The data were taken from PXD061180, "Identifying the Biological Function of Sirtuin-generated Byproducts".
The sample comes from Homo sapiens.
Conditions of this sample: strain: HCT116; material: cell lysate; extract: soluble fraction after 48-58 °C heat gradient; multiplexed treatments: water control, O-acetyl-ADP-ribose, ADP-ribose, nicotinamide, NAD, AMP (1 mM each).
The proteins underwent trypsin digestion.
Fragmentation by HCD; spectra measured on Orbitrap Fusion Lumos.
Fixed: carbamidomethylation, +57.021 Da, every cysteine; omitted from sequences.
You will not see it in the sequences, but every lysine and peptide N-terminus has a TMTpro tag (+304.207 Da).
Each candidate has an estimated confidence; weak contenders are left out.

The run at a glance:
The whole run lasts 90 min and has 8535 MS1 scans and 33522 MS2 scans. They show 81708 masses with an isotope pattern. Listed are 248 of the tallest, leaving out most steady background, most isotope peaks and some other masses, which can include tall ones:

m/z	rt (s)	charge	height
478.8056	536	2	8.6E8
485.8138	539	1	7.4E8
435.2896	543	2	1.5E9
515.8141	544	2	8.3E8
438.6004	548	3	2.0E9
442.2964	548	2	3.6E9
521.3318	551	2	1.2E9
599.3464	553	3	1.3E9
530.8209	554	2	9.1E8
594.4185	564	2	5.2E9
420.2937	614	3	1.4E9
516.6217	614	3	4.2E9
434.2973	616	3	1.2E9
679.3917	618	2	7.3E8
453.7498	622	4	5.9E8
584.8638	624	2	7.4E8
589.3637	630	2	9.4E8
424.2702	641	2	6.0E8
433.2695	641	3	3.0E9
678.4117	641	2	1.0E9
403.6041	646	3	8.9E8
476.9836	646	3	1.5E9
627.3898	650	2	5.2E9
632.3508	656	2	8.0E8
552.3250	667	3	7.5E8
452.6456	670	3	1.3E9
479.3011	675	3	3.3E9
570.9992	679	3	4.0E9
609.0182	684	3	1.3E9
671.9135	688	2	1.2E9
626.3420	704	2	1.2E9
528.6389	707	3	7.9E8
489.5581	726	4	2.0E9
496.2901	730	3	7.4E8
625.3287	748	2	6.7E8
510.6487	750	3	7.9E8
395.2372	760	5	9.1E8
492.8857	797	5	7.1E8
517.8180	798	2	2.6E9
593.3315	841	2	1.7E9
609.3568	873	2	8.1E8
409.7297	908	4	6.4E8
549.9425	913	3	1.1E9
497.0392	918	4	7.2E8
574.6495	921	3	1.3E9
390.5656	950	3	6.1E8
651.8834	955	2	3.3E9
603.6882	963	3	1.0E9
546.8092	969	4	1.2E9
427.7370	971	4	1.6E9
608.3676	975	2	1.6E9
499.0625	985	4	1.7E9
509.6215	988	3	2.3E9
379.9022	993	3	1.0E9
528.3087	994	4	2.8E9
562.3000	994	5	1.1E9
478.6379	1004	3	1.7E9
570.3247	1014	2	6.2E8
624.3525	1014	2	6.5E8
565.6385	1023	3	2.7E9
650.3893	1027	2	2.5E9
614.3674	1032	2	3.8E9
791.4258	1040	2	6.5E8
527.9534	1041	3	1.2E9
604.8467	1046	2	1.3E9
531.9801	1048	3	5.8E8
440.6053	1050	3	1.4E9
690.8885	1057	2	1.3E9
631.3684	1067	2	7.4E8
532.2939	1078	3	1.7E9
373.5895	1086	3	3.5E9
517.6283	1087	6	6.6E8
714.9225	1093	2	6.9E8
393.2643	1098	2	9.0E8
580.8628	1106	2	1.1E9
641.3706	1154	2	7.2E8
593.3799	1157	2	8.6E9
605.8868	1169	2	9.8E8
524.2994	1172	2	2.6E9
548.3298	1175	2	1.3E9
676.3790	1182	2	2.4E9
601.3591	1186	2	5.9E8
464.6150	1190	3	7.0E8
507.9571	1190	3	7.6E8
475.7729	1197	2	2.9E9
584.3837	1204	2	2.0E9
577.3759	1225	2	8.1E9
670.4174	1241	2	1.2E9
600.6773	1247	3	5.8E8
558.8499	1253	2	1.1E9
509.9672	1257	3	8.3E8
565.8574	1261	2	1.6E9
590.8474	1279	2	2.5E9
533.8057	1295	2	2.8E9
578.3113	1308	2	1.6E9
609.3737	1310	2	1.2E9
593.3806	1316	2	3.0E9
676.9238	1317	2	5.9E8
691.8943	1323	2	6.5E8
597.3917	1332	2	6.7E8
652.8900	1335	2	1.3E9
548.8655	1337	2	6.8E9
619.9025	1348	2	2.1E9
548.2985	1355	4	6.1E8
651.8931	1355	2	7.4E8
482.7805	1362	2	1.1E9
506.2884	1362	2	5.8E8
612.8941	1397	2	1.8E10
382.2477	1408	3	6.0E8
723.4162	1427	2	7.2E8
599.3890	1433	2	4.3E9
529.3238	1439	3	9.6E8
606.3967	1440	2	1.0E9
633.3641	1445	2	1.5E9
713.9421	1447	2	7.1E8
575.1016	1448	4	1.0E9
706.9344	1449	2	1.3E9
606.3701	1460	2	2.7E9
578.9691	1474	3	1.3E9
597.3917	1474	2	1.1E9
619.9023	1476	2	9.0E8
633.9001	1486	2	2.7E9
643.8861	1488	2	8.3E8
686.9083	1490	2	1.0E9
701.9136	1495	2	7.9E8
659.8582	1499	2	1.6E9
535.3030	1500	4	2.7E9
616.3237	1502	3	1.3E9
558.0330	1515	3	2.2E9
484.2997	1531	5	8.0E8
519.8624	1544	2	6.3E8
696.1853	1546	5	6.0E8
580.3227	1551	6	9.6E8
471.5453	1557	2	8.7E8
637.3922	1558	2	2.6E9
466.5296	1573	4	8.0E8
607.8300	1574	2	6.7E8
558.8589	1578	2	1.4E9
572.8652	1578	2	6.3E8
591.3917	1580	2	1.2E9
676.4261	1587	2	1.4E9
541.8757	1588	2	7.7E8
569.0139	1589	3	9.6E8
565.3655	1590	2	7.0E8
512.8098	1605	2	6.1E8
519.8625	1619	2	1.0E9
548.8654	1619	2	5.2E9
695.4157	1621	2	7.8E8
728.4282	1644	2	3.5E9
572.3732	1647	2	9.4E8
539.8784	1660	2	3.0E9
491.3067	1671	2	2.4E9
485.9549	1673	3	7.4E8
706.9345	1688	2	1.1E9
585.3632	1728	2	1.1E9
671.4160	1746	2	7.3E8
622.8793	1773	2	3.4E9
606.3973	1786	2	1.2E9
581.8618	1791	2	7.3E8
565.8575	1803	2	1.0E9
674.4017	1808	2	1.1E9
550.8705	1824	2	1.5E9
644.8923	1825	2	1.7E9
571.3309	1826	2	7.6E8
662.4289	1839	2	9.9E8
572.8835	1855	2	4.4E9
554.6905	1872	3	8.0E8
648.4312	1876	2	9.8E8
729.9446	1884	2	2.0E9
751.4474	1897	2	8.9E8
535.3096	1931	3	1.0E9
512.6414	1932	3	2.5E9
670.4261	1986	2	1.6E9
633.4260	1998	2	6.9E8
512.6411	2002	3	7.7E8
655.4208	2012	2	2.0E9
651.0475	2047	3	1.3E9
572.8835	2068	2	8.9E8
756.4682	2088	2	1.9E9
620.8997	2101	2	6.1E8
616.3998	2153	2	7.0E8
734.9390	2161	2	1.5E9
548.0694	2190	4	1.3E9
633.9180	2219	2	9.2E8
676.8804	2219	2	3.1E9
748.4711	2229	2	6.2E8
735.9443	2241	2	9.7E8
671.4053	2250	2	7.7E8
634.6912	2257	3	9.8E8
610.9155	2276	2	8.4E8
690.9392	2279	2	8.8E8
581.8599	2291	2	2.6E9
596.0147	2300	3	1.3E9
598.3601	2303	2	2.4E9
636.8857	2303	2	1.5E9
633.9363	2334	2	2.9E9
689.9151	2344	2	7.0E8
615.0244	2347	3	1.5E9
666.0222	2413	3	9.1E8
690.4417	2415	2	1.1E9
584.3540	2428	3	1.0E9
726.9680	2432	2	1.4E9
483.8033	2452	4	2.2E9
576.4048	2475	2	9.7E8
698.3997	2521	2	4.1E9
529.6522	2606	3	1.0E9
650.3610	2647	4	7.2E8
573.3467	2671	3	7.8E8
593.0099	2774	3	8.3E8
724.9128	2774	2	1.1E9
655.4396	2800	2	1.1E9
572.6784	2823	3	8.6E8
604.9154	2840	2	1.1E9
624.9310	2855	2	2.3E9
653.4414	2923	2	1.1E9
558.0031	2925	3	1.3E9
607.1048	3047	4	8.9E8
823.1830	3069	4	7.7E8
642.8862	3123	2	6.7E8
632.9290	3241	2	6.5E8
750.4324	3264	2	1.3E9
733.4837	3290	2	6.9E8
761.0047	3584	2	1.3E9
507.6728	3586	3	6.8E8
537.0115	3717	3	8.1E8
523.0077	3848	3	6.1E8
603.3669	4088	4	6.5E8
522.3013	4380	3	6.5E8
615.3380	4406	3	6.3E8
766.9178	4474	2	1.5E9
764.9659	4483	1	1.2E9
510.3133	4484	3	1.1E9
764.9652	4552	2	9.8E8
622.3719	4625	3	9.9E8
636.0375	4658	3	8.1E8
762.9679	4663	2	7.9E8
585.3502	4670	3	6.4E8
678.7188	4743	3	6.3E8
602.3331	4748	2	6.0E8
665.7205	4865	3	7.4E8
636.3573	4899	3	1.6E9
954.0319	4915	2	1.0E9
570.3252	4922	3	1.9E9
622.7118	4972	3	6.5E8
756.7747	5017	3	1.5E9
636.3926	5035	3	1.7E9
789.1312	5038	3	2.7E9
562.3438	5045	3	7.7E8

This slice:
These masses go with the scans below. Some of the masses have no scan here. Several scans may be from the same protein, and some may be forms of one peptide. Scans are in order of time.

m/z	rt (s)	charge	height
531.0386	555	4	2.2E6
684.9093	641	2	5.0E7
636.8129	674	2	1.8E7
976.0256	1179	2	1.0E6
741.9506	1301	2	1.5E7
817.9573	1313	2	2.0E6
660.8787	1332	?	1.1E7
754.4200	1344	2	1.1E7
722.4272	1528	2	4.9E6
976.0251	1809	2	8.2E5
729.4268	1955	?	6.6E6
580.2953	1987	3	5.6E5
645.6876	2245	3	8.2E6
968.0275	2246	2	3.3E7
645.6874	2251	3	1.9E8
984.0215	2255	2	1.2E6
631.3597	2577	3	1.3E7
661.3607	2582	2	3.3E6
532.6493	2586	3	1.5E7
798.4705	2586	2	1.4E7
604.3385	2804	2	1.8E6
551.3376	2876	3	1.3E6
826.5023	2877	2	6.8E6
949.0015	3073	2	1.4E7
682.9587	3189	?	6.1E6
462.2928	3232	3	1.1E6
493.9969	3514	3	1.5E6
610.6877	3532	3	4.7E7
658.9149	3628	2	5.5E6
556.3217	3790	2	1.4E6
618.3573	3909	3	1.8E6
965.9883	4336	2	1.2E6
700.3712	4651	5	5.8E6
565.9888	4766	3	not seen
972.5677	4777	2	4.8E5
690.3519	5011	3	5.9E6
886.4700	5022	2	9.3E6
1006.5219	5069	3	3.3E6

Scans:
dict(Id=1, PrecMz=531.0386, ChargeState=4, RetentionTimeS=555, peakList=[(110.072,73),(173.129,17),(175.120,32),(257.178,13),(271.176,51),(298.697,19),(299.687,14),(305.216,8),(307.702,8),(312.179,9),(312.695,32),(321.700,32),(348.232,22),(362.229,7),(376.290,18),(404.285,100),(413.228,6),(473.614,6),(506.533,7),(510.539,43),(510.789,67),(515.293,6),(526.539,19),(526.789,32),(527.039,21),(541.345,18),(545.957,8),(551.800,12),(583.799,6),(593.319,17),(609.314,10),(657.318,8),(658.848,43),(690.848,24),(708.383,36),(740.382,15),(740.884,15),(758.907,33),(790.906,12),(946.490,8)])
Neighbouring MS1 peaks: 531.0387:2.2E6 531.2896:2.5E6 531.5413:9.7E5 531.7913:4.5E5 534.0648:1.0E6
Shortlist:
1. VHTVVDRPQQPM(+15.99)THR [99%]
From: BAG family molecular chaperone regulator 3 (BAG3, O95817)
Interpreted peaks: 404.285 [b1] | 110.072 [immonium H] | 271.176 [b2 2+] | 658.848 [y11-CH4SO 2+] | 708.383 [y12-CH4SO 2+] | 758.907 [y13-CH4SO 2+] | 312.695 [b3-H2O 2+] | 526.789 [prec-NH3 4+] | 321.700 [b3 2+] | 175.120 [y1] | 690.848 [y11 2+] | 527.039 [prec-NH3 4+ iso1] | 526.539 [prec-H2O 4+] | 376.290 [a1] | 541.345 [b2] | 593.319 [y5-CH4SO] | 740.884 [y12 2+ iso1] | 740.382 [y12 2+] | 551.800 [y9-CH4SO 2+] | 790.906 [y13 2+] | 312.179 [y2] | 305.216 [intact tag] | 946.490 [y8-CH4SO] | 657.318 [y5] | 362.229 [b4-H2O 2+] | 583.799 [y9 2+] | 413.228 [y3]

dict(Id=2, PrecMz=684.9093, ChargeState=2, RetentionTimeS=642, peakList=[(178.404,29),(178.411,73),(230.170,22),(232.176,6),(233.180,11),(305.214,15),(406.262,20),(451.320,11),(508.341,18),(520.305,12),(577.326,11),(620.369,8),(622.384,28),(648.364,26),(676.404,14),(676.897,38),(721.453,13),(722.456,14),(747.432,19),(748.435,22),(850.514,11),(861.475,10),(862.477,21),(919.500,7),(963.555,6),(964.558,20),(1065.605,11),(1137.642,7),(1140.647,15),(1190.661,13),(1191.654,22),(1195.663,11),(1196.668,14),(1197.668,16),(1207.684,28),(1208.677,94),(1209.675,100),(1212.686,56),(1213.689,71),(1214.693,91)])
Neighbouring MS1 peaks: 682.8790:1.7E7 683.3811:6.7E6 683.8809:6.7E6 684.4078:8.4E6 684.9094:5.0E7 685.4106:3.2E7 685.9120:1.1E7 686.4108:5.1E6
Shortlist:
1. TNGAVNGK [99%]
From: Lysosomal acid glucosylceramidase (GBA1, P04062)
Interpreted peaks: 622.384 [y3] | 648.364 [b4] | 406.262 [b1] | 747.432 [b5] | 508.341 [y2] | 305.214 [intact tag] | 721.453 [y4] | 520.305 [b2] | 451.320 [y1] | 577.326 [b3] | 861.475 [b6] | 620.369 [a4] | 963.555 [y7]

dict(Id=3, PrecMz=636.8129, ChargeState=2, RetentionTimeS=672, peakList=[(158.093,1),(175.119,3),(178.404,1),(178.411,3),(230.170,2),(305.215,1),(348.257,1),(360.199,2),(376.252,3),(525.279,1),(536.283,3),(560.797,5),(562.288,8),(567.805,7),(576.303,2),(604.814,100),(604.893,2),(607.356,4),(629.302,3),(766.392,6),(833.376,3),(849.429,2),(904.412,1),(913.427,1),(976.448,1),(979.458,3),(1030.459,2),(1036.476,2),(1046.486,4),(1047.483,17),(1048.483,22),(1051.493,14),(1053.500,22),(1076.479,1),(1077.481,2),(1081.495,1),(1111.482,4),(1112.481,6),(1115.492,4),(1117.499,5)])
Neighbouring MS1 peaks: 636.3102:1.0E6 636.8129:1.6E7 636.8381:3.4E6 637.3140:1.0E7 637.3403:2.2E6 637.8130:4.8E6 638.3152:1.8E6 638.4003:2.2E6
Shortlist:
1. ACVMM(+15.99)QGR [90%]
From: Purine nucleoside phosphorylase (PNP, P00491)
Interpreted peaks: 604.814 [prec-CH4SO 2+] | 766.392 [b4] | 607.356 [a3] | 536.283 [b2] | 833.376 [y7-CH4SO] | 376.252 [b1] | 175.119 [y1] | 849.429 [b5-CH4SO] | 360.199 [y3] | 158.093 [y1-NH3] | 305.215 [intact tag] | 913.427 [b5] | 348.257 [a1]

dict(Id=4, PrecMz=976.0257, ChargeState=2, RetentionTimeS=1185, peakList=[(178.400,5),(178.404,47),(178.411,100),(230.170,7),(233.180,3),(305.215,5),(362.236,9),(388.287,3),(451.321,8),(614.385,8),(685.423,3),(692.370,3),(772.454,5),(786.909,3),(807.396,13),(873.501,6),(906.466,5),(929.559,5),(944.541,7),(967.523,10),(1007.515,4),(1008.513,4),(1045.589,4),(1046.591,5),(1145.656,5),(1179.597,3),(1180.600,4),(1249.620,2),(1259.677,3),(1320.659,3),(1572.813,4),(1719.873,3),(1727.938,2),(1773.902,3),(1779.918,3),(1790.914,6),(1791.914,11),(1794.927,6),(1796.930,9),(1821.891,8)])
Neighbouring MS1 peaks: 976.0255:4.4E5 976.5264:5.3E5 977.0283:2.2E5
Shortlist:
1. GW(+15.99)QDVTATSAYK [75%]
From: Tumor protein D52 (TPD52, P55327), if the peptide is right
Interpreted peaks: 807.396 [b4] | 362.236 [b1] | 614.385 [y2] | 451.321 [y1] | 944.541 [y6] | 873.501 [y5] | 772.454 [y4] | 305.215 [intact tag] | 1046.591 [y7 iso1] | 906.466 [b5] | 1045.589 [y7] | 1180.600 [b8 iso1] | 1008.513 [b6 iso1] | 1007.515 [b6] | 1179.597 [b8] | 685.423 [y3] | 1259.677 [y9] | 692.370 [b3]

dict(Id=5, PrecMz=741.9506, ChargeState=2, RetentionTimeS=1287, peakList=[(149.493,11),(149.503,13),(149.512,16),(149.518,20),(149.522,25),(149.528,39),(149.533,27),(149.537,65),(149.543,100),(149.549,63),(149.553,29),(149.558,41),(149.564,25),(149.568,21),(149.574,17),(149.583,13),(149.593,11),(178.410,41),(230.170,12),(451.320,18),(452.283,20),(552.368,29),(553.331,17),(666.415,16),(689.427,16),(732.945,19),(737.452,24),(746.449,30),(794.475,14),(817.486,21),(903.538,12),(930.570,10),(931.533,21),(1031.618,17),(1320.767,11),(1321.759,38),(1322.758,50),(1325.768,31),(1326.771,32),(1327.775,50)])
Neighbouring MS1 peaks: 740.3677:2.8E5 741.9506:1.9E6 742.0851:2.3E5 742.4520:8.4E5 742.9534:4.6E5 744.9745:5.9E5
Shortlist:
1. FTLAGHTK [99%]
From: WD repeat-containing protein 5 (WDR5, P61964)
Interpreted peaks: 746.449 [y4] | 552.368 [y2] | 737.452 [b4] | 817.486 [y5] | 931.533 [b6] | 452.283 [b1] | 732.945 [prec-H2O 2+] | 451.320 [y1] | 553.331 [b2] | 1031.618 [y7] | 666.415 [b3] | 689.427 [y3] | 794.475 [b5] | 903.538 [a6] | 930.570 [y6]

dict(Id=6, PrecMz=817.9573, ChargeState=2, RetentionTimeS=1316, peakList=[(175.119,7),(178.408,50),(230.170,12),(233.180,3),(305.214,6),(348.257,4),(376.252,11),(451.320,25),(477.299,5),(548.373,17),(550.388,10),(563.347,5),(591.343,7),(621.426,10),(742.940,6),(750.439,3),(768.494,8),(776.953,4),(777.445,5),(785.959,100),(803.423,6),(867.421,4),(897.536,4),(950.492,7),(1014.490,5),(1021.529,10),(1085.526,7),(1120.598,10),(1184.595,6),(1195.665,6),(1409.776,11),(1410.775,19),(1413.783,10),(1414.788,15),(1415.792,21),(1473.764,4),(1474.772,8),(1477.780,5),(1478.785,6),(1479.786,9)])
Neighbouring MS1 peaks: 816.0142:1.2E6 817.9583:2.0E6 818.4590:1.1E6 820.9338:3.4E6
Shortlist:
1. ATNM(+15.99)EFAVK [99%]
From: Ribosomal protein S6 kinase alpha-3 (RPS6KA3, P51812)
Interpreted peaks: 785.959 [prec-CH4SO 2+] | 451.320 [y1] | 376.252 [b1] | 1021.529 [b7-CH4SO] | 1120.598 [b8-CH4SO] | 550.388 [y2] | 621.426 [y3] | 768.494 [y4] | 1085.526 [b7] | 591.343 [b3] | 950.492 [b6-CH4SO] | 305.214 [intact tag] | 1184.595 [b8] | 1195.665 [y8-CH4SO] | 803.423 [b5-CH4SO] | 477.299 [b2] | 1014.490 [b6] | 563.347 [a3] | 867.421 [b5] | 897.536 [y5] | 348.257 [a1]

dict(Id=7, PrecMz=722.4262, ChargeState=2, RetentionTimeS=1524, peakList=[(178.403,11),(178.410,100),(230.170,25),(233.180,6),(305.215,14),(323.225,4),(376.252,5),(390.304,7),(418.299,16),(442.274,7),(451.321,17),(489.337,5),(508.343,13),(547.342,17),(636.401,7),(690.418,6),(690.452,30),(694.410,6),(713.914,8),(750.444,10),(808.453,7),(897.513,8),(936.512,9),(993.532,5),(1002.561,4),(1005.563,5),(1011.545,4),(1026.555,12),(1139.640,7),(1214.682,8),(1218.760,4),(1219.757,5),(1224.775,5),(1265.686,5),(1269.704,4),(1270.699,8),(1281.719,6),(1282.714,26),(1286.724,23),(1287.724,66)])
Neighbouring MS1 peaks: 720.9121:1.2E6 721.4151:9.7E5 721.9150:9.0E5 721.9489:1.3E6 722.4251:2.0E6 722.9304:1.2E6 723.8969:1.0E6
Shortlist:
1. LEFNQGK [99%]
From: Glycine--tRNA ligase (GARS1, P41250)
Interpreted peaks: 547.342 [b2] | 451.321 [y1] | 418.299 [b1] | 305.215 [intact tag] | 508.343 [y2] | 1026.555 [y6] | 750.444 [y4] | 936.512 [b5] | 897.513 [y5] | 713.914 [prec-NH3 2+] | 390.304 [a1] | 808.453 [b4] | 636.401 [y3] | 694.410 [b3] | 993.532 [b6]

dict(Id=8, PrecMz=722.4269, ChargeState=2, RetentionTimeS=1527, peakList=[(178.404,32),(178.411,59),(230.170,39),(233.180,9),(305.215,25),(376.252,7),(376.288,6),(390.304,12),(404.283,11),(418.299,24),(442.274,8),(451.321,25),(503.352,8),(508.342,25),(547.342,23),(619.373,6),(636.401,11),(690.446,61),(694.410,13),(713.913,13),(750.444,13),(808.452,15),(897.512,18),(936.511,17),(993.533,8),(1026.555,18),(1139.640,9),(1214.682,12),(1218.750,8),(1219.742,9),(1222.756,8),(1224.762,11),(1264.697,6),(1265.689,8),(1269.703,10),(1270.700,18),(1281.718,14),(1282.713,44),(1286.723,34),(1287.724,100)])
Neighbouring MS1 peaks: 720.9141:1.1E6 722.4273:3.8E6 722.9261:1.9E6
Same precursor as scan 7 and at about the same time. Recurring here: that scan's b5, b6, y1, y2, y3, y4, y5 and y6.
Shortlist:
1. LEFNQGK [99%]
From: Glycine--tRNA ligase (GARS1, P41250)
Interpreted peaks: 451.321 [y1] | 305.215 [intact tag] | 508.342 [y2] | 418.299 [b1] | 547.342 [b2] | 1026.555 [y6] | 897.512 [y5] | 936.511 [b5] | 808.452 [b4] | 750.444 [y4] | 694.410 [b3] | 713.913 [prec-NH3 2+] | 390.304 [a1] | 636.401 [y3] | 993.533 [b6] | 619.373 [y3-NH3]

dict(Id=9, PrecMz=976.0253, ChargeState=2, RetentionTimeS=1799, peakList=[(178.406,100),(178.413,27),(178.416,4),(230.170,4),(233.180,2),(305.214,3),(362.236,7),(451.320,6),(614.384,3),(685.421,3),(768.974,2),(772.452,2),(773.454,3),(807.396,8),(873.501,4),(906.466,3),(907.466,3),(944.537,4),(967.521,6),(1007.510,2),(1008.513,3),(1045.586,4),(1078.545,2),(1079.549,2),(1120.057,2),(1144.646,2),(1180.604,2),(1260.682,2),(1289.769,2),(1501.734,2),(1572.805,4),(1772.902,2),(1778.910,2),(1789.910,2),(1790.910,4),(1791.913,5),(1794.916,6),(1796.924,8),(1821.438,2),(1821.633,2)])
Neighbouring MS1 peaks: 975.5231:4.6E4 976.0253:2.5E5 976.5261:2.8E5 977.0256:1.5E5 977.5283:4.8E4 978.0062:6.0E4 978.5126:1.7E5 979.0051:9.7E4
Shortlist:
1. GW(+15.99)QDVTATSAYK [70%]
From: Tumor protein D52 (TPD52, P55327), if the peptide is right
Interpreted peaks: 807.396 [b4] | 362.236 [b1] | 451.320 [y1] | 967.521 [prec-NH3 2+] | 1045.586 [y7] | 873.501 [y5] | 944.537 [y6] | 614.384 [y2] | 305.214 [intact tag] | 1008.513 [b6 iso1] | 685.421 [y3] | 906.466 [b5] | 1007.510 [b6] | 1144.646 [y8] | 1079.549 [b7 iso1] | 1078.545 [b7] | 772.452 [y4]

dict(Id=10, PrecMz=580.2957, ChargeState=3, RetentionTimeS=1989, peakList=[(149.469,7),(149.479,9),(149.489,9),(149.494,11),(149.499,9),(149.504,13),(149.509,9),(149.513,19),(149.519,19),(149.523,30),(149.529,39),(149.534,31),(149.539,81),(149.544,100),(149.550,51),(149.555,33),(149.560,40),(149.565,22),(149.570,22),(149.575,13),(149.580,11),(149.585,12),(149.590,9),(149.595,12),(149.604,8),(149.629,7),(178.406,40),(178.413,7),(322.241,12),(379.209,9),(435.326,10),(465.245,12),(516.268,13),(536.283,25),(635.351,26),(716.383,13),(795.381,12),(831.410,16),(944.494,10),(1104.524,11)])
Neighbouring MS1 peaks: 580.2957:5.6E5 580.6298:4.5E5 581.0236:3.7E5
Shortlist:
1. CAVCLDTVHFGR [99%]
From: Citron Rho-interacting kinase (CIT, O14578)
Interpreted peaks: 635.351 [b3] | 536.283 [b2] | 831.410 [y7] | 516.268 [y4] | 716.383 [y6] | 465.245 [b1] | 795.381 [b4] | 1104.524 [y9] | 944.494 [y8] | 379.209 [y3]

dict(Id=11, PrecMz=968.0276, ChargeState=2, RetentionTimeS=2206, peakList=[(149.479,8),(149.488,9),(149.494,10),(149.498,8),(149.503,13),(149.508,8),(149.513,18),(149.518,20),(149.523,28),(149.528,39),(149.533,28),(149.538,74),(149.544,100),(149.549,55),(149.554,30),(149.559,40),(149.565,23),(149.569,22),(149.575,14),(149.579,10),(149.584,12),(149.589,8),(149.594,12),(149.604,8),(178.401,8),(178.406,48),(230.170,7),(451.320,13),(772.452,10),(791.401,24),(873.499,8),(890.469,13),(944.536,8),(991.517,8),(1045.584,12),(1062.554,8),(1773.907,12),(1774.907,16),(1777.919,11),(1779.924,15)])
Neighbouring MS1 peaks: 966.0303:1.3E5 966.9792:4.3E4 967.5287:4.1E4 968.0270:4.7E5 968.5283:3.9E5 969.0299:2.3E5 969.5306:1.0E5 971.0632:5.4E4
Shortlist:
1. GWQDVTATSAYK [90%]
From: Tumor protein D52 (TPD52, P55327)
Interpreted peaks: 791.401 [b4] | 890.469 [b5] | 451.320 [y1] | 1045.584 [y7] | 772.452 [y4] | 944.536 [y6] | 873.499 [y5] | 991.517 [b6] | 1062.554 [b7]

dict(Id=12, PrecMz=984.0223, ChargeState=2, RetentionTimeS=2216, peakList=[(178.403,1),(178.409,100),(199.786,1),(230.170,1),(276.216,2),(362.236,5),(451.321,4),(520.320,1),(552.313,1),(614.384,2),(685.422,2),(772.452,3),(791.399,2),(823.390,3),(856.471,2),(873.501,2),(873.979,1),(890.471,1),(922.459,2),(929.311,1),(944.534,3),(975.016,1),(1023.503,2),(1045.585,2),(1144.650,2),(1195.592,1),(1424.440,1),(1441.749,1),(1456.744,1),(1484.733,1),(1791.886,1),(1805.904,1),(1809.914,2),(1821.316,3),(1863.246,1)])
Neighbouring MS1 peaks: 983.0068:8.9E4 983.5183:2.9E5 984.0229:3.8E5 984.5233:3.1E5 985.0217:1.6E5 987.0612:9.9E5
Relative to scan 11, this peptide measures about 31.99 Da heavier. The peaks in common include that scan's y1, y4, y5, y6 and y7. Moved by the same mass: scan 11's b4 to 823.390, b5 to 922.459, b6 to 1023.503.
Shortlist:
1. GW(+31.99)QDVTATSAYK [85%]
From: Tumor protein D52 (TPD52, P55327)
Interpreted peaks: 362.236 [b1] | 451.321 [y1] | 944.534 [y6] | 823.390 [b4] | 772.452 [y4] | 1045.585 [y7] | 1023.503 [b6] | 922.459 [b5] | 614.384 [y2] | 873.501 [y5] | 685.422 [y3] | 856.471 [y5-NH3] | 1144.650 [y8] | 975.016 [prec-H2O 2+] | 1195.592 [b8] | 552.313 [a2]

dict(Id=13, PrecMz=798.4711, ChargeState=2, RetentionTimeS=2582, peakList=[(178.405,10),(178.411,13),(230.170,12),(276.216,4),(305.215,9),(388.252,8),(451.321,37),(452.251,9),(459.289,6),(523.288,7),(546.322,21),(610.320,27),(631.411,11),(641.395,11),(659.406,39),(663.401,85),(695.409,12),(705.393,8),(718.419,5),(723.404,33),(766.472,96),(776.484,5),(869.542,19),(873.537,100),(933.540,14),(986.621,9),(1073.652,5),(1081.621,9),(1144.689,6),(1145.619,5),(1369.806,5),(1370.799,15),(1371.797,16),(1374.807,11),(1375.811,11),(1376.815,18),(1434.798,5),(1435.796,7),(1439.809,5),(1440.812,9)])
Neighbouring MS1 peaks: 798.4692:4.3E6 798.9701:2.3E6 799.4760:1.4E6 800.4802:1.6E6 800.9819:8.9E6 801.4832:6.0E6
Shortlist:
1. M(+15.99)ASIPLPDK [99%]
From: Purine nucleoside phosphorylase (PNP, P00491)
Interpreted peaks: 873.537 [y5] | 766.472 [prec-CH4SO 2+] | 663.401 [y3] | 659.406 [b4-CH4SO] | 451.321 [y1] | 723.404 [b4] | 610.320 [b3] | 546.322 [b3-CH4SO] | 869.542 [b6-CH4SO] | 933.540 [b6] | 695.409 [a4] | 452.251 [b1] | 305.215 [intact tag] | 1081.621 [b8-CH4SO] | 986.621 [y6] | 705.393 [b4-H2O] | 523.288 [b2] | 1144.689 [y8] | 459.289 [b2-CH4SO] | 776.484 [y4] | 1073.652 [y7] | 1145.619 [b8]

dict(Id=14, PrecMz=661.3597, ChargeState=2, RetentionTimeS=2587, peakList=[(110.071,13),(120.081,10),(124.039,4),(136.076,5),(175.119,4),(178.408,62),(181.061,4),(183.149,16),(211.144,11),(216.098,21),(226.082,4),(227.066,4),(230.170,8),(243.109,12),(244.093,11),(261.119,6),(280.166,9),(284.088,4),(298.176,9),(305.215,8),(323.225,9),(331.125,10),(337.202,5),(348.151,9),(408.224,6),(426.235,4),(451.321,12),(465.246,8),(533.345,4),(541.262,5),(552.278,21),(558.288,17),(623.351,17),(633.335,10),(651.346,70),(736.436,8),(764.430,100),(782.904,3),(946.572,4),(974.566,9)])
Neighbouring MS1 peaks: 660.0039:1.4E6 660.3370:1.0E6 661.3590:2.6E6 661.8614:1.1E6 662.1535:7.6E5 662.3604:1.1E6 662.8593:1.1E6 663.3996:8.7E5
Shortlist:
1. CSVLPLSQN [99%]
From: Glycine--tRNA ligase (GARS1, P41250)
Interpreted peaks: 764.430 [b4] | 651.346 [b3] | 216.098 [SQ internal] | 552.278 [b2] | 623.351 [a3] | 558.288 [y5] | 183.149 [LP-CO internal] | 243.109 [y2-H2O] | 244.093 [y2-NH3] | 211.144 [LP internal] | 633.335 [b3-H2O] | 331.125 [y3-NH3] | 974.566 [b6] | 280.166 [PLS-H2O internal] | 348.151 [y3] | 298.176 [PLS internal] | 465.246 [b1] | 305.215 [intact tag] | 736.436 [a4] | 261.119 [y2] | 541.262 [y5-NH3] | 426.235 [PLSQ internal] | 946.572 [a6]

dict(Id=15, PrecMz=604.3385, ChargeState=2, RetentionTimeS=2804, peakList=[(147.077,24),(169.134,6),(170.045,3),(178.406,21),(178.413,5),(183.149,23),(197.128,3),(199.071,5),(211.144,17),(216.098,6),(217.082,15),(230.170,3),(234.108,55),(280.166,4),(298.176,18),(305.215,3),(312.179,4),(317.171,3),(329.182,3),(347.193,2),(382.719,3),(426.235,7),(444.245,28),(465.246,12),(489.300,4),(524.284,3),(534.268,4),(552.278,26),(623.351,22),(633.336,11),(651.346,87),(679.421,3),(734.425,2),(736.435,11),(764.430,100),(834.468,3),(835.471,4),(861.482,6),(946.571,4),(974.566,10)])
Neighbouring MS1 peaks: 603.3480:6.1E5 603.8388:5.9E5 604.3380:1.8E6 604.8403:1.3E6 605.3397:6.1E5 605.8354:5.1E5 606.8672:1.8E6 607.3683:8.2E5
Relative to scan 14, the neutral mass is about 114.04 Da lighter. The peaks in common include that scan's b1, b2, b3, b4 and b6. Shifted by that mass: scan 14's y2 to 147.077 (y1 here), y3 to 234.108 (y2 here), y5 to 444.245 (y4 here).
Shortlist:
1. CSVLPLSQ [99%]
From: Glycine--tRNA ligase (GARS1, P41250)
Interpreted peaks: 764.430 [b4] | 651.346 [b3] | 234.108 [y2] | 444.245 [y4] | 552.278 [b2] | 147.077 [y1] | 183.149 [LP-CO internal] | 623.351 [a3] | 298.176 [PLS internal] | 211.144 [LP internal] | 217.082 [y2-NH3] | 465.246 [b1] | 736.435 [a4] | 633.336 [b3-H2O] | 974.566 [b6] | 426.235 [y4-H2O] | 216.098 [y2-H2O] | 861.482 [b5] | 946.571 [a6] | 534.268 [b2-H2O] | 280.166 [PLS-H2O internal] | 305.215 [intact tag] | 329.182 [y3-H2O] | 524.284 [a2] | 347.193 [y3]

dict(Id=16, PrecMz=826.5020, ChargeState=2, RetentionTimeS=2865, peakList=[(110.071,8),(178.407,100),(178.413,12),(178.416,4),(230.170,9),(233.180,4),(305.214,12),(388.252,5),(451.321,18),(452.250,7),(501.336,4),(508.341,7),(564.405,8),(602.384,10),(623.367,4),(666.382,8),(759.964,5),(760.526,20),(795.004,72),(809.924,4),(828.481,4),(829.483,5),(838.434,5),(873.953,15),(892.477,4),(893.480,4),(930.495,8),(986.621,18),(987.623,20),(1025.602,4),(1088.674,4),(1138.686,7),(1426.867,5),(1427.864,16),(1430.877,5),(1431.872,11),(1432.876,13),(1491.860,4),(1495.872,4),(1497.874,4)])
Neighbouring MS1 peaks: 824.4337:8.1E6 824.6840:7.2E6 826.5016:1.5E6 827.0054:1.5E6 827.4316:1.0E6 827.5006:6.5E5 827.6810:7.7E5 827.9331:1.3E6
Shortlist:
1. M(+15.99)LTPEPVLK [99%]
From: Glycine--tRNA ligase (GARS1, P41250)
Interpreted peaks: 987.623 [y6 iso1] | 760.526 [y4] | 986.621 [y6] | 451.321 [y1] | 305.214 [intact tag] | 602.384 [b3-CH4SO] | 564.405 [y2] | 666.382 [b3] | 452.250 [b1] | 828.481 [b5-CH4SO] | 501.336 [b2-CH4SO] | 893.480 [b5 iso1] | 892.477 [b5]

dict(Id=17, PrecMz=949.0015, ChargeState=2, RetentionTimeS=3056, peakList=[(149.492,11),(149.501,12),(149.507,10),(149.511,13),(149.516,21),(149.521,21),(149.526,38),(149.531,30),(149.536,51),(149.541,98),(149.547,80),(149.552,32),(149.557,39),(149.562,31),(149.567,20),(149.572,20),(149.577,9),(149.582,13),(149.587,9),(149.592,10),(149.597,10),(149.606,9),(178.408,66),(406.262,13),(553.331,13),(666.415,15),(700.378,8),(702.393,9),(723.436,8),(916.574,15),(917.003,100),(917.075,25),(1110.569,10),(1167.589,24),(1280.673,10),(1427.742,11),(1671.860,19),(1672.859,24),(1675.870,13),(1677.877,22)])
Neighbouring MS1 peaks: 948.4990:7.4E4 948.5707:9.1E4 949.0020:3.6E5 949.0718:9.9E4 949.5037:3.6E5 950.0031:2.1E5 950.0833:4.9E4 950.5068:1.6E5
Shortlist:
1. TFIGPGGNM(+15.99)PGYLRP [65%]
2. TFIGP(+15.99)GGNMPGYLRP [15%]
Too few site-determining ions to place the modification firmly.
From: Glycine--tRNA ligase (GARS1, P41250), if the peptide is right
Interpreted peaks for the first candidate: 917.003 [prec-CH4SO 2+] | 1167.589 [y12-CH4SO] | 666.415 [b3] | 553.331 [b2] | 406.262 [b1] | 1427.742 [y14-CH4SO] | 1280.673 [y13-CH4SO] | 1110.569 [y11-CH4SO] | 702.393 [y6] | 723.436 [b4]

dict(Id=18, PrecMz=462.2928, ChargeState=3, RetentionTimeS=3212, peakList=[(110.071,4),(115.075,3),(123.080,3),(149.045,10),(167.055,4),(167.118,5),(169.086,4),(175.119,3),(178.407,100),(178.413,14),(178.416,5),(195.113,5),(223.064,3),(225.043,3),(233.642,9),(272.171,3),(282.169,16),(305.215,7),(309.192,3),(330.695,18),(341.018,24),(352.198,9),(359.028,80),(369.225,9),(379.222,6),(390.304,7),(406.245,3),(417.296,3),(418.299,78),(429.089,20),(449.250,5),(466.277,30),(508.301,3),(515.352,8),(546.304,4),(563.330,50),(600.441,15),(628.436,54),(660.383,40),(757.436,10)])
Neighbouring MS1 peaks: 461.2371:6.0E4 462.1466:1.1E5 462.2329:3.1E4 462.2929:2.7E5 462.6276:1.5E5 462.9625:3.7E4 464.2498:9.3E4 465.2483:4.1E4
Shortlist:
1. LPLPPPPPPR [99%]
From: Heterogeneous nuclear ribonucleoprotein K (HNRNPK, P61978)
Interpreted peaks: 418.299 [b1] | 628.436 [b3] | 563.330 [y5] | 660.383 [y6] | 466.277 [y4] | 330.695 [y6 2+] | 282.169 [y5 2+] | 600.441 [a3] | 757.436 [y7] | 233.642 [y4 2+] | 369.225 [y3] | 352.198 [y3-NH3] | 515.352 [b2] | 305.215 [intact tag] | 390.304 [a1] | 379.222 [y7 2+] | 195.113 [PP internal] | 449.250 [y4-NH3] | 167.118 [PP-CO internal] | 546.304 [y5-NH3] | 175.119 [y1] | 272.171 [y2]

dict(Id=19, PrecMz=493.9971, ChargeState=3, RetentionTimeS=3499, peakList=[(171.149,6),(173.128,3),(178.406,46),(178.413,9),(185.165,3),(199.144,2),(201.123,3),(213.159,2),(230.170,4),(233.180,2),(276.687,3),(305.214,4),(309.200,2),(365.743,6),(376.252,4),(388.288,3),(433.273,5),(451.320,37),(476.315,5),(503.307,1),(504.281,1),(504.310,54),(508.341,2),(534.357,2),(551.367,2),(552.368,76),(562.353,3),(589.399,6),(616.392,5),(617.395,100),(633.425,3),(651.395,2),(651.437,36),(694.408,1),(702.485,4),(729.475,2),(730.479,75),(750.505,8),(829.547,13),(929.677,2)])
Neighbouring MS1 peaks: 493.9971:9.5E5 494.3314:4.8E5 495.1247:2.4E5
Shortlist:
1. AGAILVVTK [99%]
From: Vacuolar fusion protein MON1 homolog B (MON1B, Q7L1V2)
Interpreted peaks: 617.395 [b4] | 552.368 [y2] | 730.479 [b5] | 504.310 [b3] | 451.320 [y1] | 651.437 [y3] | 829.547 [b6] | 750.505 [y4] | 171.149 [VV-CO internal] | 589.399 [a4] | 433.273 [b2] | 476.315 [a3] | 376.252 [b1] | 305.214 [intact tag] | 702.485 [a5] | 185.165 [LV-CO internal] | 173.128 [VT-CO internal] | 633.425 [y3-H2O] | 201.123 [VT internal] | 276.687 [y2 2+] | 199.144 [VV internal] | 534.357 [y2-H2O] | 213.159 [LV internal]

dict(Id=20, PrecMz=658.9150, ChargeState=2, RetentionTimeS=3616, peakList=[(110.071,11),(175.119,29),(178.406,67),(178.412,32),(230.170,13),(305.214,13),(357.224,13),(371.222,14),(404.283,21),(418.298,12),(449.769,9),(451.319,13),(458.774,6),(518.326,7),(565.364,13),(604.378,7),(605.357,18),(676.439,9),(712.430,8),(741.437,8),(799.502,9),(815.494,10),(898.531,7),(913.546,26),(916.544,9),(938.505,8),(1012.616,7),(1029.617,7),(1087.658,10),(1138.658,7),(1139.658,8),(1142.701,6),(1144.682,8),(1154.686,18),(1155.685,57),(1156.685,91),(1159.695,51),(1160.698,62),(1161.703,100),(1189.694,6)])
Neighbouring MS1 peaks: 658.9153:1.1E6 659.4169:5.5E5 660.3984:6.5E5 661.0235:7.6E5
Shortlist:
1. VNSPITLLR [99%]
From: RAB6A-GEF complex partner protein 2 (RGP1, Q92546)
Interpreted peaks: 175.119 [y1] | 913.546 [y8] | 404.283 [b1] | 605.357 [b3] | 305.214 [intact tag] | 815.494 [b5] | 916.544 [b6] | 799.502 [y7] | 518.326 [b2] | 898.531 [b6-H2O] | 1029.617 [b7] | 1142.701 [b8]

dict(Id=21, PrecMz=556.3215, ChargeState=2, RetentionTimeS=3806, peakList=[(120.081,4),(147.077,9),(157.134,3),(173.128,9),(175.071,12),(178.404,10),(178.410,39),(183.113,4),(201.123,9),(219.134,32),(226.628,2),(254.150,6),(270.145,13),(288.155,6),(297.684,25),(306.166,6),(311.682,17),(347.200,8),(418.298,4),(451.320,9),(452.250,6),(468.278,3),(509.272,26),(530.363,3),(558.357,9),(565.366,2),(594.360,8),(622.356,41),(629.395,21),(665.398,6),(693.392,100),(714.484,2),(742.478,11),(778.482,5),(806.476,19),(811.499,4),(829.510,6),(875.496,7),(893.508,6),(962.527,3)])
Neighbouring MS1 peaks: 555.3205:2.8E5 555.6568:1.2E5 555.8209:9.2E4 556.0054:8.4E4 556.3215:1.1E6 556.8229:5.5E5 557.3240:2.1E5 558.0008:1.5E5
Shortlist:
1. M(+15.99)GLALSSL [99%]
From: Small glutamine-rich tetratricopeptide repeat-containing protein alpha (SGTA, O43765)
Interpreted peaks: 693.392 [b4] | 622.356 [b3] | 219.134 [y2] | 509.272 [b2] | 629.395 [b4-CH4SO] | 806.476 [b5] | 175.071 [SS internal] | 742.478 [b5-CH4SO] | 201.123 [y2-H2O] | 147.077 [SS-CO internal] | 558.357 [b3-CH4SO] | 594.360 [a3] | 875.496 [b6-H2O] | 893.508 [b6] | 306.166 [y3] | 288.155 [y3-H2O] | 665.398 [a4] | 452.250 [b1] | 829.510 [b6-CH4SO] | 778.482 [a5] | 962.527 [b7-H2O]

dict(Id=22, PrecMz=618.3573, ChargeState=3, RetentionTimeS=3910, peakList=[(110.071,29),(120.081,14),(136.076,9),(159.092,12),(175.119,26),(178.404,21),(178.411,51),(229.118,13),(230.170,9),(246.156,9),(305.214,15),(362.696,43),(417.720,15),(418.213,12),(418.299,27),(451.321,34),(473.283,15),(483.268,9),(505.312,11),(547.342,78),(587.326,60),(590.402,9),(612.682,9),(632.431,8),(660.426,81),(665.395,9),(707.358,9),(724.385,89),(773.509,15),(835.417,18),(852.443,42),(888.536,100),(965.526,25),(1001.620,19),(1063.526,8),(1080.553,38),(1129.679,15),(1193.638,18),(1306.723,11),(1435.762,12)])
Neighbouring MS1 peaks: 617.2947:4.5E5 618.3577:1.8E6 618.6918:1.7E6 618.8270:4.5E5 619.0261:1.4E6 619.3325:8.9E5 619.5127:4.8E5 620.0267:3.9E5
Shortlist:
1. LEILDLQHNNLAR [99%]
From: Toll-like receptor 3 (TLR3, O15455)
Interpreted peaks: 888.536 [b5] | 724.385 [y6] | 660.426 [b3] | 547.342 [b2] | 587.326 [y5] | 362.696 [y6 2+] | 852.443 [y7] | 1080.553 [y9] | 110.071 [immonium H] | 418.299 [b1] | 175.119 [y1] | 965.526 [y8] | 1001.620 [b6] | 835.417 [y7-NH3] | 1193.638 [y10] | 473.283 [y4] | 773.509 [b4] | 305.214 [intact tag] | 1129.679 [b7] | 229.118 [LD internal] | 418.213 [y7-NH3 2+] | 1435.762 [y12] | 1306.723 [y11] | 612.682 [prec-NH3 3+] | 246.156 [y2] | 707.358 [y6-NH3] | 483.268 [y8 2+] | 1063.526 [y9-NH3] | 632.431 [a3]

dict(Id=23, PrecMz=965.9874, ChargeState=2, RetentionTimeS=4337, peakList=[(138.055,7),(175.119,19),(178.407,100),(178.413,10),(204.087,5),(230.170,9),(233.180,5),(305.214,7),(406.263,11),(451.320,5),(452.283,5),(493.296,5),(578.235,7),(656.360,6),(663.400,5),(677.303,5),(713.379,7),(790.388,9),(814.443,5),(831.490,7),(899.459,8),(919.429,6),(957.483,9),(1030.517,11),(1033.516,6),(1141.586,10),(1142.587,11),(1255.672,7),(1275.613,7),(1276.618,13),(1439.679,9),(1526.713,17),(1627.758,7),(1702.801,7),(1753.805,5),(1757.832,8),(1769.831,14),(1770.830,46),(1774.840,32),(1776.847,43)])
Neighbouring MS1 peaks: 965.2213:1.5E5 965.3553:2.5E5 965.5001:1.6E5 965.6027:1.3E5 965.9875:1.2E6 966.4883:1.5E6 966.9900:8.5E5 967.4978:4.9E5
Shortlist:
1. TSYGWIEIVGCADR [99%]
From: Glycine--tRNA ligase (GARS1, P41250)
Interpreted peaks: 175.119 [y1] | 406.263 [b1] | 1142.587 [b7 iso1] | 1141.586 [b7] | 790.388 [y7] | 899.459 [b5] | 713.379 [b4] | 1275.613 [y11] | 578.235 [y5] | 305.214 [intact tag] | 656.360 [b3] | 919.429 [y8] | 493.296 [b2] | 677.303 [y6]

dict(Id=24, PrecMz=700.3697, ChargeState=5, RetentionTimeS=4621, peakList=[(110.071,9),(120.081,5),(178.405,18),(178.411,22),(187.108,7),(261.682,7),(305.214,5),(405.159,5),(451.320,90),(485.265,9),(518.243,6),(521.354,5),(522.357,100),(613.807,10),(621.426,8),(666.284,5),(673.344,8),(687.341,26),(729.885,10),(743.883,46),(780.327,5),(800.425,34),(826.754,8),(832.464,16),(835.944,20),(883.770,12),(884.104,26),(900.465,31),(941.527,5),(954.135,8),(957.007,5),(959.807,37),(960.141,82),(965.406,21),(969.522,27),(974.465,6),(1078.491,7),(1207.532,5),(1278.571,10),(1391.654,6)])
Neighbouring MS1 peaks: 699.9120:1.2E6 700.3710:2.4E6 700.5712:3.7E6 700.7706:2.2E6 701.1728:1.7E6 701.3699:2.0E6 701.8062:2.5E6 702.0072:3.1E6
Shortlist:
1. WVGGQHPCFIIAEIGQNHQGDLDVAK [99%]
From: N-acetylneuraminate-9-phosphate synthase (NANS, Q9NR45)
Interpreted peaks: 522.357 [y2] | 451.320 [y1] | 960.141 [b23 3+ iso1] | 743.883 [b10 2+] | 959.807 [b23 3+] | 800.425 [b11 2+] | 900.465 [b13 2+] | 969.522 [b6] | 884.104 [b21 3+ iso1] | 687.341 [b9 2+] | 835.944 [b12 2+] | 832.464 [b5] | 883.770 [b21 3+] | 613.807 [b8 2+] | 110.071 [immonium H] | 485.265 [b6 2+] | 621.426 [y3] | 261.682 [y2 2+] | 518.243 [PCFI internal] | 405.159 [PCF internal] | 941.527 [a6] | 305.214 [intact tag] | 120.081 [immonium F] | 957.007 [b14 2+]

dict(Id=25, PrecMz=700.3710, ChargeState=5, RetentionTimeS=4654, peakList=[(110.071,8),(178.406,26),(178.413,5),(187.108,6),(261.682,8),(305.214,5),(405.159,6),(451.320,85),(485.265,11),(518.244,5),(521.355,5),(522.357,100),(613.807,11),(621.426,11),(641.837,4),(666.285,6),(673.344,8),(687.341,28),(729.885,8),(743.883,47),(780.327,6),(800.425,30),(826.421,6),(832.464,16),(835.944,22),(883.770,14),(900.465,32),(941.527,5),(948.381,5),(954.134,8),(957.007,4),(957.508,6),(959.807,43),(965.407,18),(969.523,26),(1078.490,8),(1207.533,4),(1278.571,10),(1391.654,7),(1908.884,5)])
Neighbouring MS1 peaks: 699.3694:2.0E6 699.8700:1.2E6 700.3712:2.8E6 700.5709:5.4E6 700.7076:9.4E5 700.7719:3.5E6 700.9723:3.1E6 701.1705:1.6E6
Same precursor as scan 24. Shared peaks include that scan's b13 2+, b14 2+, b21 3+, b23 3+, y1, y2, y2 2+ and y3.
Shortlist:
1. WVGGQHPCFIIAEIGQNHQGDLDVAK [99%]
From: N-acetylneuraminate-9-phosphate synthase (NANS, Q9NR45)
Interpreted peaks: 522.357 [y2] | 451.320 [y1] | 743.883 [b10 2+] | 959.807 [b23 3+] | 900.465 [b13 2+] | 800.425 [b11 2+] | 687.341 [b9 2+] | 969.523 [b6] | 835.944 [b12 2+] | 832.464 [b5] | 883.770 [b21 3+] | 613.807 [b8 2+] | 485.265 [b6 2+] | 621.426 [y3] | 110.071 [immonium H] | 261.682 [y2 2+] | 826.421 [b19 3+] | 405.159 [PCF internal] | 957.508 [b14 2+ iso1] | 941.527 [a6] | 518.244 [PCFI internal] | 305.214 [intact tag] | 957.007 [b14 2+]

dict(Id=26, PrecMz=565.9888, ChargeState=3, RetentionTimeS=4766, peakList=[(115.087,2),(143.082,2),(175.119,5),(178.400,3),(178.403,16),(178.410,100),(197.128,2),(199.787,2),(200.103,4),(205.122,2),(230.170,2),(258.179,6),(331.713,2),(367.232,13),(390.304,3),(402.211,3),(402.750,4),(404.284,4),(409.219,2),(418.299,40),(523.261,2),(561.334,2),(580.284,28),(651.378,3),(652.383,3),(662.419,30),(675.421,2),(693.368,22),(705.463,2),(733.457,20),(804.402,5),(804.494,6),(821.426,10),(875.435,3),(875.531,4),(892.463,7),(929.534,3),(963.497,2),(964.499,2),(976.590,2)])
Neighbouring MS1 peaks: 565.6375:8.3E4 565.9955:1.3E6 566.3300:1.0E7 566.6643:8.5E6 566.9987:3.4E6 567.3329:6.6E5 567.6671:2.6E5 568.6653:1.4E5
Shortlist:
1. LPFAAAQIGNSFR [99%]
From: Glycine--tRNA ligase (GARS1, P41250)
Interpreted peaks: 418.299 [b1] | 662.419 [b3] | 580.284 [y5] | 693.368 [y6] | 733.457 [b4] | 821.426 [y7] | 892.463 [y8] | 804.494 [b5] | 175.119 [y1] | 804.402 [y7-NH3] | 200.103 [AQ internal] | 875.531 [b6] | 875.435 [y8-NH3] | 402.211 [y7-H2O 2+] | 390.304 [a1] | 705.463 [a4] | 964.499 [y9 iso1] | 409.219 [y3] | 963.497 [y9] | 115.087 [AA-CO internal] | 523.261 [y4] | 143.082 [AA internal]

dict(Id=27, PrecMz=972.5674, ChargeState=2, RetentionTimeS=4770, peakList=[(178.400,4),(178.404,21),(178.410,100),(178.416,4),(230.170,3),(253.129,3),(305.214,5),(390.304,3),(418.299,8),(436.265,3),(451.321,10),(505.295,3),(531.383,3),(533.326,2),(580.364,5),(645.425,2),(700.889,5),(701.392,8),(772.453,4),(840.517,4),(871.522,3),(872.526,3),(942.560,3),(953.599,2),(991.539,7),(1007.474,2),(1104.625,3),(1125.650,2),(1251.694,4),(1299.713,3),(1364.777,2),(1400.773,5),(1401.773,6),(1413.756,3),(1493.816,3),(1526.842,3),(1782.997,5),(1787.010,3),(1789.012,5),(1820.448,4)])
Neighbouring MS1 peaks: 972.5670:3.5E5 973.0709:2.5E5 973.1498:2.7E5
Shortlist:
1. LINSSGDIFLEK [99%]
From: AP-3 complex subunit mu-2 (AP3M2, P53677)
Interpreted peaks: 451.321 [y1] | 418.299 [b1] | 991.539 [b7] | 580.364 [y2] | 305.214 [intact tag] | 1251.694 [b9] | 840.517 [y4] | 531.383 [b2] | 1493.816 [b11] | 1104.625 [b8] | 1413.756 [y10] | 1526.842 [y11] | 390.304 [a1] | 1299.713 [y9] | 645.425 [b3] | 953.599 [y5] | 1125.650 [y7] | 1364.777 [b10]

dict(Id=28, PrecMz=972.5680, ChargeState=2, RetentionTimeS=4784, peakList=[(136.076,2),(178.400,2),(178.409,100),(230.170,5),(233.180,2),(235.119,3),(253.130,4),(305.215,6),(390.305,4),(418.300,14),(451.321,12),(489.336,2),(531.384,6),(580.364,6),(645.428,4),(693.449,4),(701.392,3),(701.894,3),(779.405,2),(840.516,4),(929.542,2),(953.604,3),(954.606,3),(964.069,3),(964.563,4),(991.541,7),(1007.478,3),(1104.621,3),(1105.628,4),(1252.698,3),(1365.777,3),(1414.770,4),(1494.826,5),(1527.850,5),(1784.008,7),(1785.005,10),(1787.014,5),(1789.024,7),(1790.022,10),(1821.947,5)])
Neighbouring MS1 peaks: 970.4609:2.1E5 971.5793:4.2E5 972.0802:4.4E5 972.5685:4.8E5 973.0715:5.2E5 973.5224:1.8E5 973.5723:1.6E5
The same precursor as scan 27 and at about the same time. Recurring here: that scan's b2, b3, b7, b8, y1, y2, y4 and y5.
Shortlist:
1. LINSSGDIFLEK [99%]
From: AP-3 complex subunit mu-2 (AP3M2, P53677)
Interpreted peaks: 418.300 [b1] | 451.321 [y1] | 991.541 [b7] | 305.215 [intact tag] | 580.364 [y2] | 531.384 [b2] | 693.449 [y3] | 390.305 [a1] | 645.428 [b3] | 840.516 [y4] | 954.606 [y5 iso1] | 1104.621 [b8] | 953.604 [y5]

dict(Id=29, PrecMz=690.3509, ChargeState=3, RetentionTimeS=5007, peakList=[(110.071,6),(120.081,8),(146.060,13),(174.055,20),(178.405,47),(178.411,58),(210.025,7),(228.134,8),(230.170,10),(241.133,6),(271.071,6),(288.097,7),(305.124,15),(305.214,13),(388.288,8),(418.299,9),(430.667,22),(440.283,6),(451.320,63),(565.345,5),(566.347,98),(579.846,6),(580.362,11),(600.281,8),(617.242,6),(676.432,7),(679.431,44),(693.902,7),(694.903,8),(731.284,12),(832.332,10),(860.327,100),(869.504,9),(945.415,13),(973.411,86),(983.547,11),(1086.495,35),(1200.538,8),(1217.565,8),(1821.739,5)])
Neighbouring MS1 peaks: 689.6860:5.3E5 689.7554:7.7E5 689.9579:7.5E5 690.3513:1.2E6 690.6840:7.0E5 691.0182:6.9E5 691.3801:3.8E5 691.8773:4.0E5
Shortlist: unassigned

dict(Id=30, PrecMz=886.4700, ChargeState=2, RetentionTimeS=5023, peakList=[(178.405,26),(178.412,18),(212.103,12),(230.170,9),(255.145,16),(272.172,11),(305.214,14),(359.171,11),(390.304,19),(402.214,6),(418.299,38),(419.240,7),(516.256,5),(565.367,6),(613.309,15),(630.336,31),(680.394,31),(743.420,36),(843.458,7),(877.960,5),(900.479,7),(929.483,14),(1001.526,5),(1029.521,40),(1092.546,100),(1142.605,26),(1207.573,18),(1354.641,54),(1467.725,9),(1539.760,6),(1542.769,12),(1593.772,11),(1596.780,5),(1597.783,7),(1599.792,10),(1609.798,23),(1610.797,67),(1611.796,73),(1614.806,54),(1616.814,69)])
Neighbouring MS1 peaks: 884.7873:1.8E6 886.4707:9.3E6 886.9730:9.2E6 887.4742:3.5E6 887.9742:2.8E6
Shortlist:
1. IFDYGEIPNFPR [99%]
From: Purine nucleoside phosphorylase (PNP, P00491)
Interpreted peaks: 1092.546 [y9] | 1354.641 [y11] | 1029.521 [b6] | 418.299 [b1] | 743.420 [y6] | 680.394 [b3] | 630.336 [y5] | 1142.605 [b7] | 390.304 [a1] | 1207.573 [y10] | 255.145 [y2-NH3] | 613.309 [y5-NH3] | 305.214 [intact tag] | 929.483 [y8] | 212.103 [PN internal] | 359.171 [PNF internal] | 272.172 [y2] | 900.479 [b5] | 843.458 [b4] | 419.240 [y3] | 565.367 [b2] | 402.214 [y3-NH3] | 516.256 [y4-NH3] | 1001.526 [a6] | 877.960 [prec-NH3 2+]

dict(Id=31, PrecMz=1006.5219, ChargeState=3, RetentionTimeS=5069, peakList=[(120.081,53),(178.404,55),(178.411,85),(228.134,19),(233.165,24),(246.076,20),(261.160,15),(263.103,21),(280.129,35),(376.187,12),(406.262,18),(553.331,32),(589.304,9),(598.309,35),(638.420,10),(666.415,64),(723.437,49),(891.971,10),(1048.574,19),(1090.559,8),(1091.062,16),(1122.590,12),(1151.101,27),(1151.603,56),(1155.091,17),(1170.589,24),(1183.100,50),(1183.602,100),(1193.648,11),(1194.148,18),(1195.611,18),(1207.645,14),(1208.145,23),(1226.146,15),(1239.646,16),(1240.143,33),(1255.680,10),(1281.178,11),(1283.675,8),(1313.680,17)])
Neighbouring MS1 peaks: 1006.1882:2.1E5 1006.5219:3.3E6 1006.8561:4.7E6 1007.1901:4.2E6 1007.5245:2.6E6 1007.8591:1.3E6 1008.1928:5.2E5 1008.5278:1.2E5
Shortlist:
1. TFIGPGGNM(+15.99)PGYLRPETAQGIFLNF [90%]
From: Glycine--tRNA ligase (GARS1, P41250)
Interpreted peaks: 1183.602 [b20 2+ iso1] | 666.415 [b3] | 120.081 [immonium F] | 1183.100 [b20 2+] | 723.437 [b4] | 280.129 [y2] | 1240.143 [b21 2+ iso1] | 553.331 [b2] | 263.103 [y2-NH3] | 1048.574 [b8] | 1195.611 [b9] | 406.262 [b1] | 1091.062 [b18 2+ iso1] | 1239.646 [b21 2+] | 376.187 [y3-NH3] | 638.420 [a3] | 1090.559 [b18 2+]

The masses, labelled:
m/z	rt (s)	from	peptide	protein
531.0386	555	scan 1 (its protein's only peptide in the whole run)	VHTVVDRPQQPM(+15.99)THR	BAG3 (rests on one peptide)
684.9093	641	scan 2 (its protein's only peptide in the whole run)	TNGAVNGK	GBA1 (rests on one peptide)
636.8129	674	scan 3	ACVMM(+15.99)QGR	PNP
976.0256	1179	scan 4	GW(+15.99)QDVTATSAYK (uncertain)	TPD52, if the peptide is right
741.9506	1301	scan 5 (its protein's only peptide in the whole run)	FTLAGHTK	WDR5 (rests on one peptide)
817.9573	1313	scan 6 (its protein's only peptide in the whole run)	ATNM(+15.99)EFAVK	RPS6KA3 (rests on one peptide)
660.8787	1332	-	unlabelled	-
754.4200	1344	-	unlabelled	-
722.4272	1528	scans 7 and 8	LEFNQGK	GARS1
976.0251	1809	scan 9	GW(+15.99)QDVTATSAYK (uncertain)	TPD52, if the peptide is right
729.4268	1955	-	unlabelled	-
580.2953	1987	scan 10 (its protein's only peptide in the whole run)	CAVCLDTVHFGR	CIT (rests on one peptide)
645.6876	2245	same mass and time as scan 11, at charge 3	GWQDVTATSAYK	TPD52
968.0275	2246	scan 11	GWQDVTATSAYK	TPD52
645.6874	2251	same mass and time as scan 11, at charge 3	GWQDVTATSAYK	TPD52
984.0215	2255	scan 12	GW(+31.99)QDVTATSAYK	TPD52
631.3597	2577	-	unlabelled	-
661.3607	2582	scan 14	CSVLPLSQN	GARS1
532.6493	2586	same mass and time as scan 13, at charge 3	M(+15.99)ASIPLPDK	PNP
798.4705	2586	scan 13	M(+15.99)ASIPLPDK	PNP
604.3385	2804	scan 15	CSVLPLSQ	GARS1
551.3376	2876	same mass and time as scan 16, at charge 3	M(+15.99)LTPEPVLK	GARS1
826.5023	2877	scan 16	M(+15.99)LTPEPVLK	GARS1
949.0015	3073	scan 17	TFIGPGGNM(+15.99)PGYLRP (uncertain)	GARS1, if the peptide is right
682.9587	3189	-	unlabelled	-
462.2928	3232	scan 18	LPLPPPPPPR	HNRNPK
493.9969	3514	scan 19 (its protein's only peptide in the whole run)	AGAILVVTK	MON1B (rests on one peptide)
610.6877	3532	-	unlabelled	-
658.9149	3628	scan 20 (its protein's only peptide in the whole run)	VNSPITLLR	RGP1 (rests on one peptide)
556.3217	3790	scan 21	M(+15.99)GLALSSL	SGTA
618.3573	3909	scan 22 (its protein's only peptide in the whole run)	LEILDLQHNNLAR	TLR3 (rests on one peptide)
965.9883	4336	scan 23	TSYGWIEIVGCADR	GARS1
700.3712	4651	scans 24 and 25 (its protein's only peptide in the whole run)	WVGGQHPCFIIAEIGQNHQGDLDVAK	NANS (rests on one peptide)
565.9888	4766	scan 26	LPFAAAQIGNSFR	GARS1
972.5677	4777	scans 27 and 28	LINSSGDIFLEK	AP3M2
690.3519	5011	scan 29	unlabelled	-
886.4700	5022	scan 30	IFDYGEIPNFPR	PNP
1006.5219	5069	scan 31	TFIGPGGNM(+15.99)PGYLRPETAQGIFLNF	GARS1

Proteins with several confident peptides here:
- Scans 3, 13 and 30: 3 peptides of Purine nucleoside phosphorylase (PNP, P00491). These scans cover residues 47-58, 77-84 and 279-287 of its 289 residues.
- Scans 7, 8, 14, 15, 16, 23, 26 and 31: 7 peptides of Glycine--tRNA ligase (GARS1, P41250). These scans cover residues 182-190, 284-308, 312-331, 451-464 and 616-624 of its 739 residues. Scan 17 may belong here too.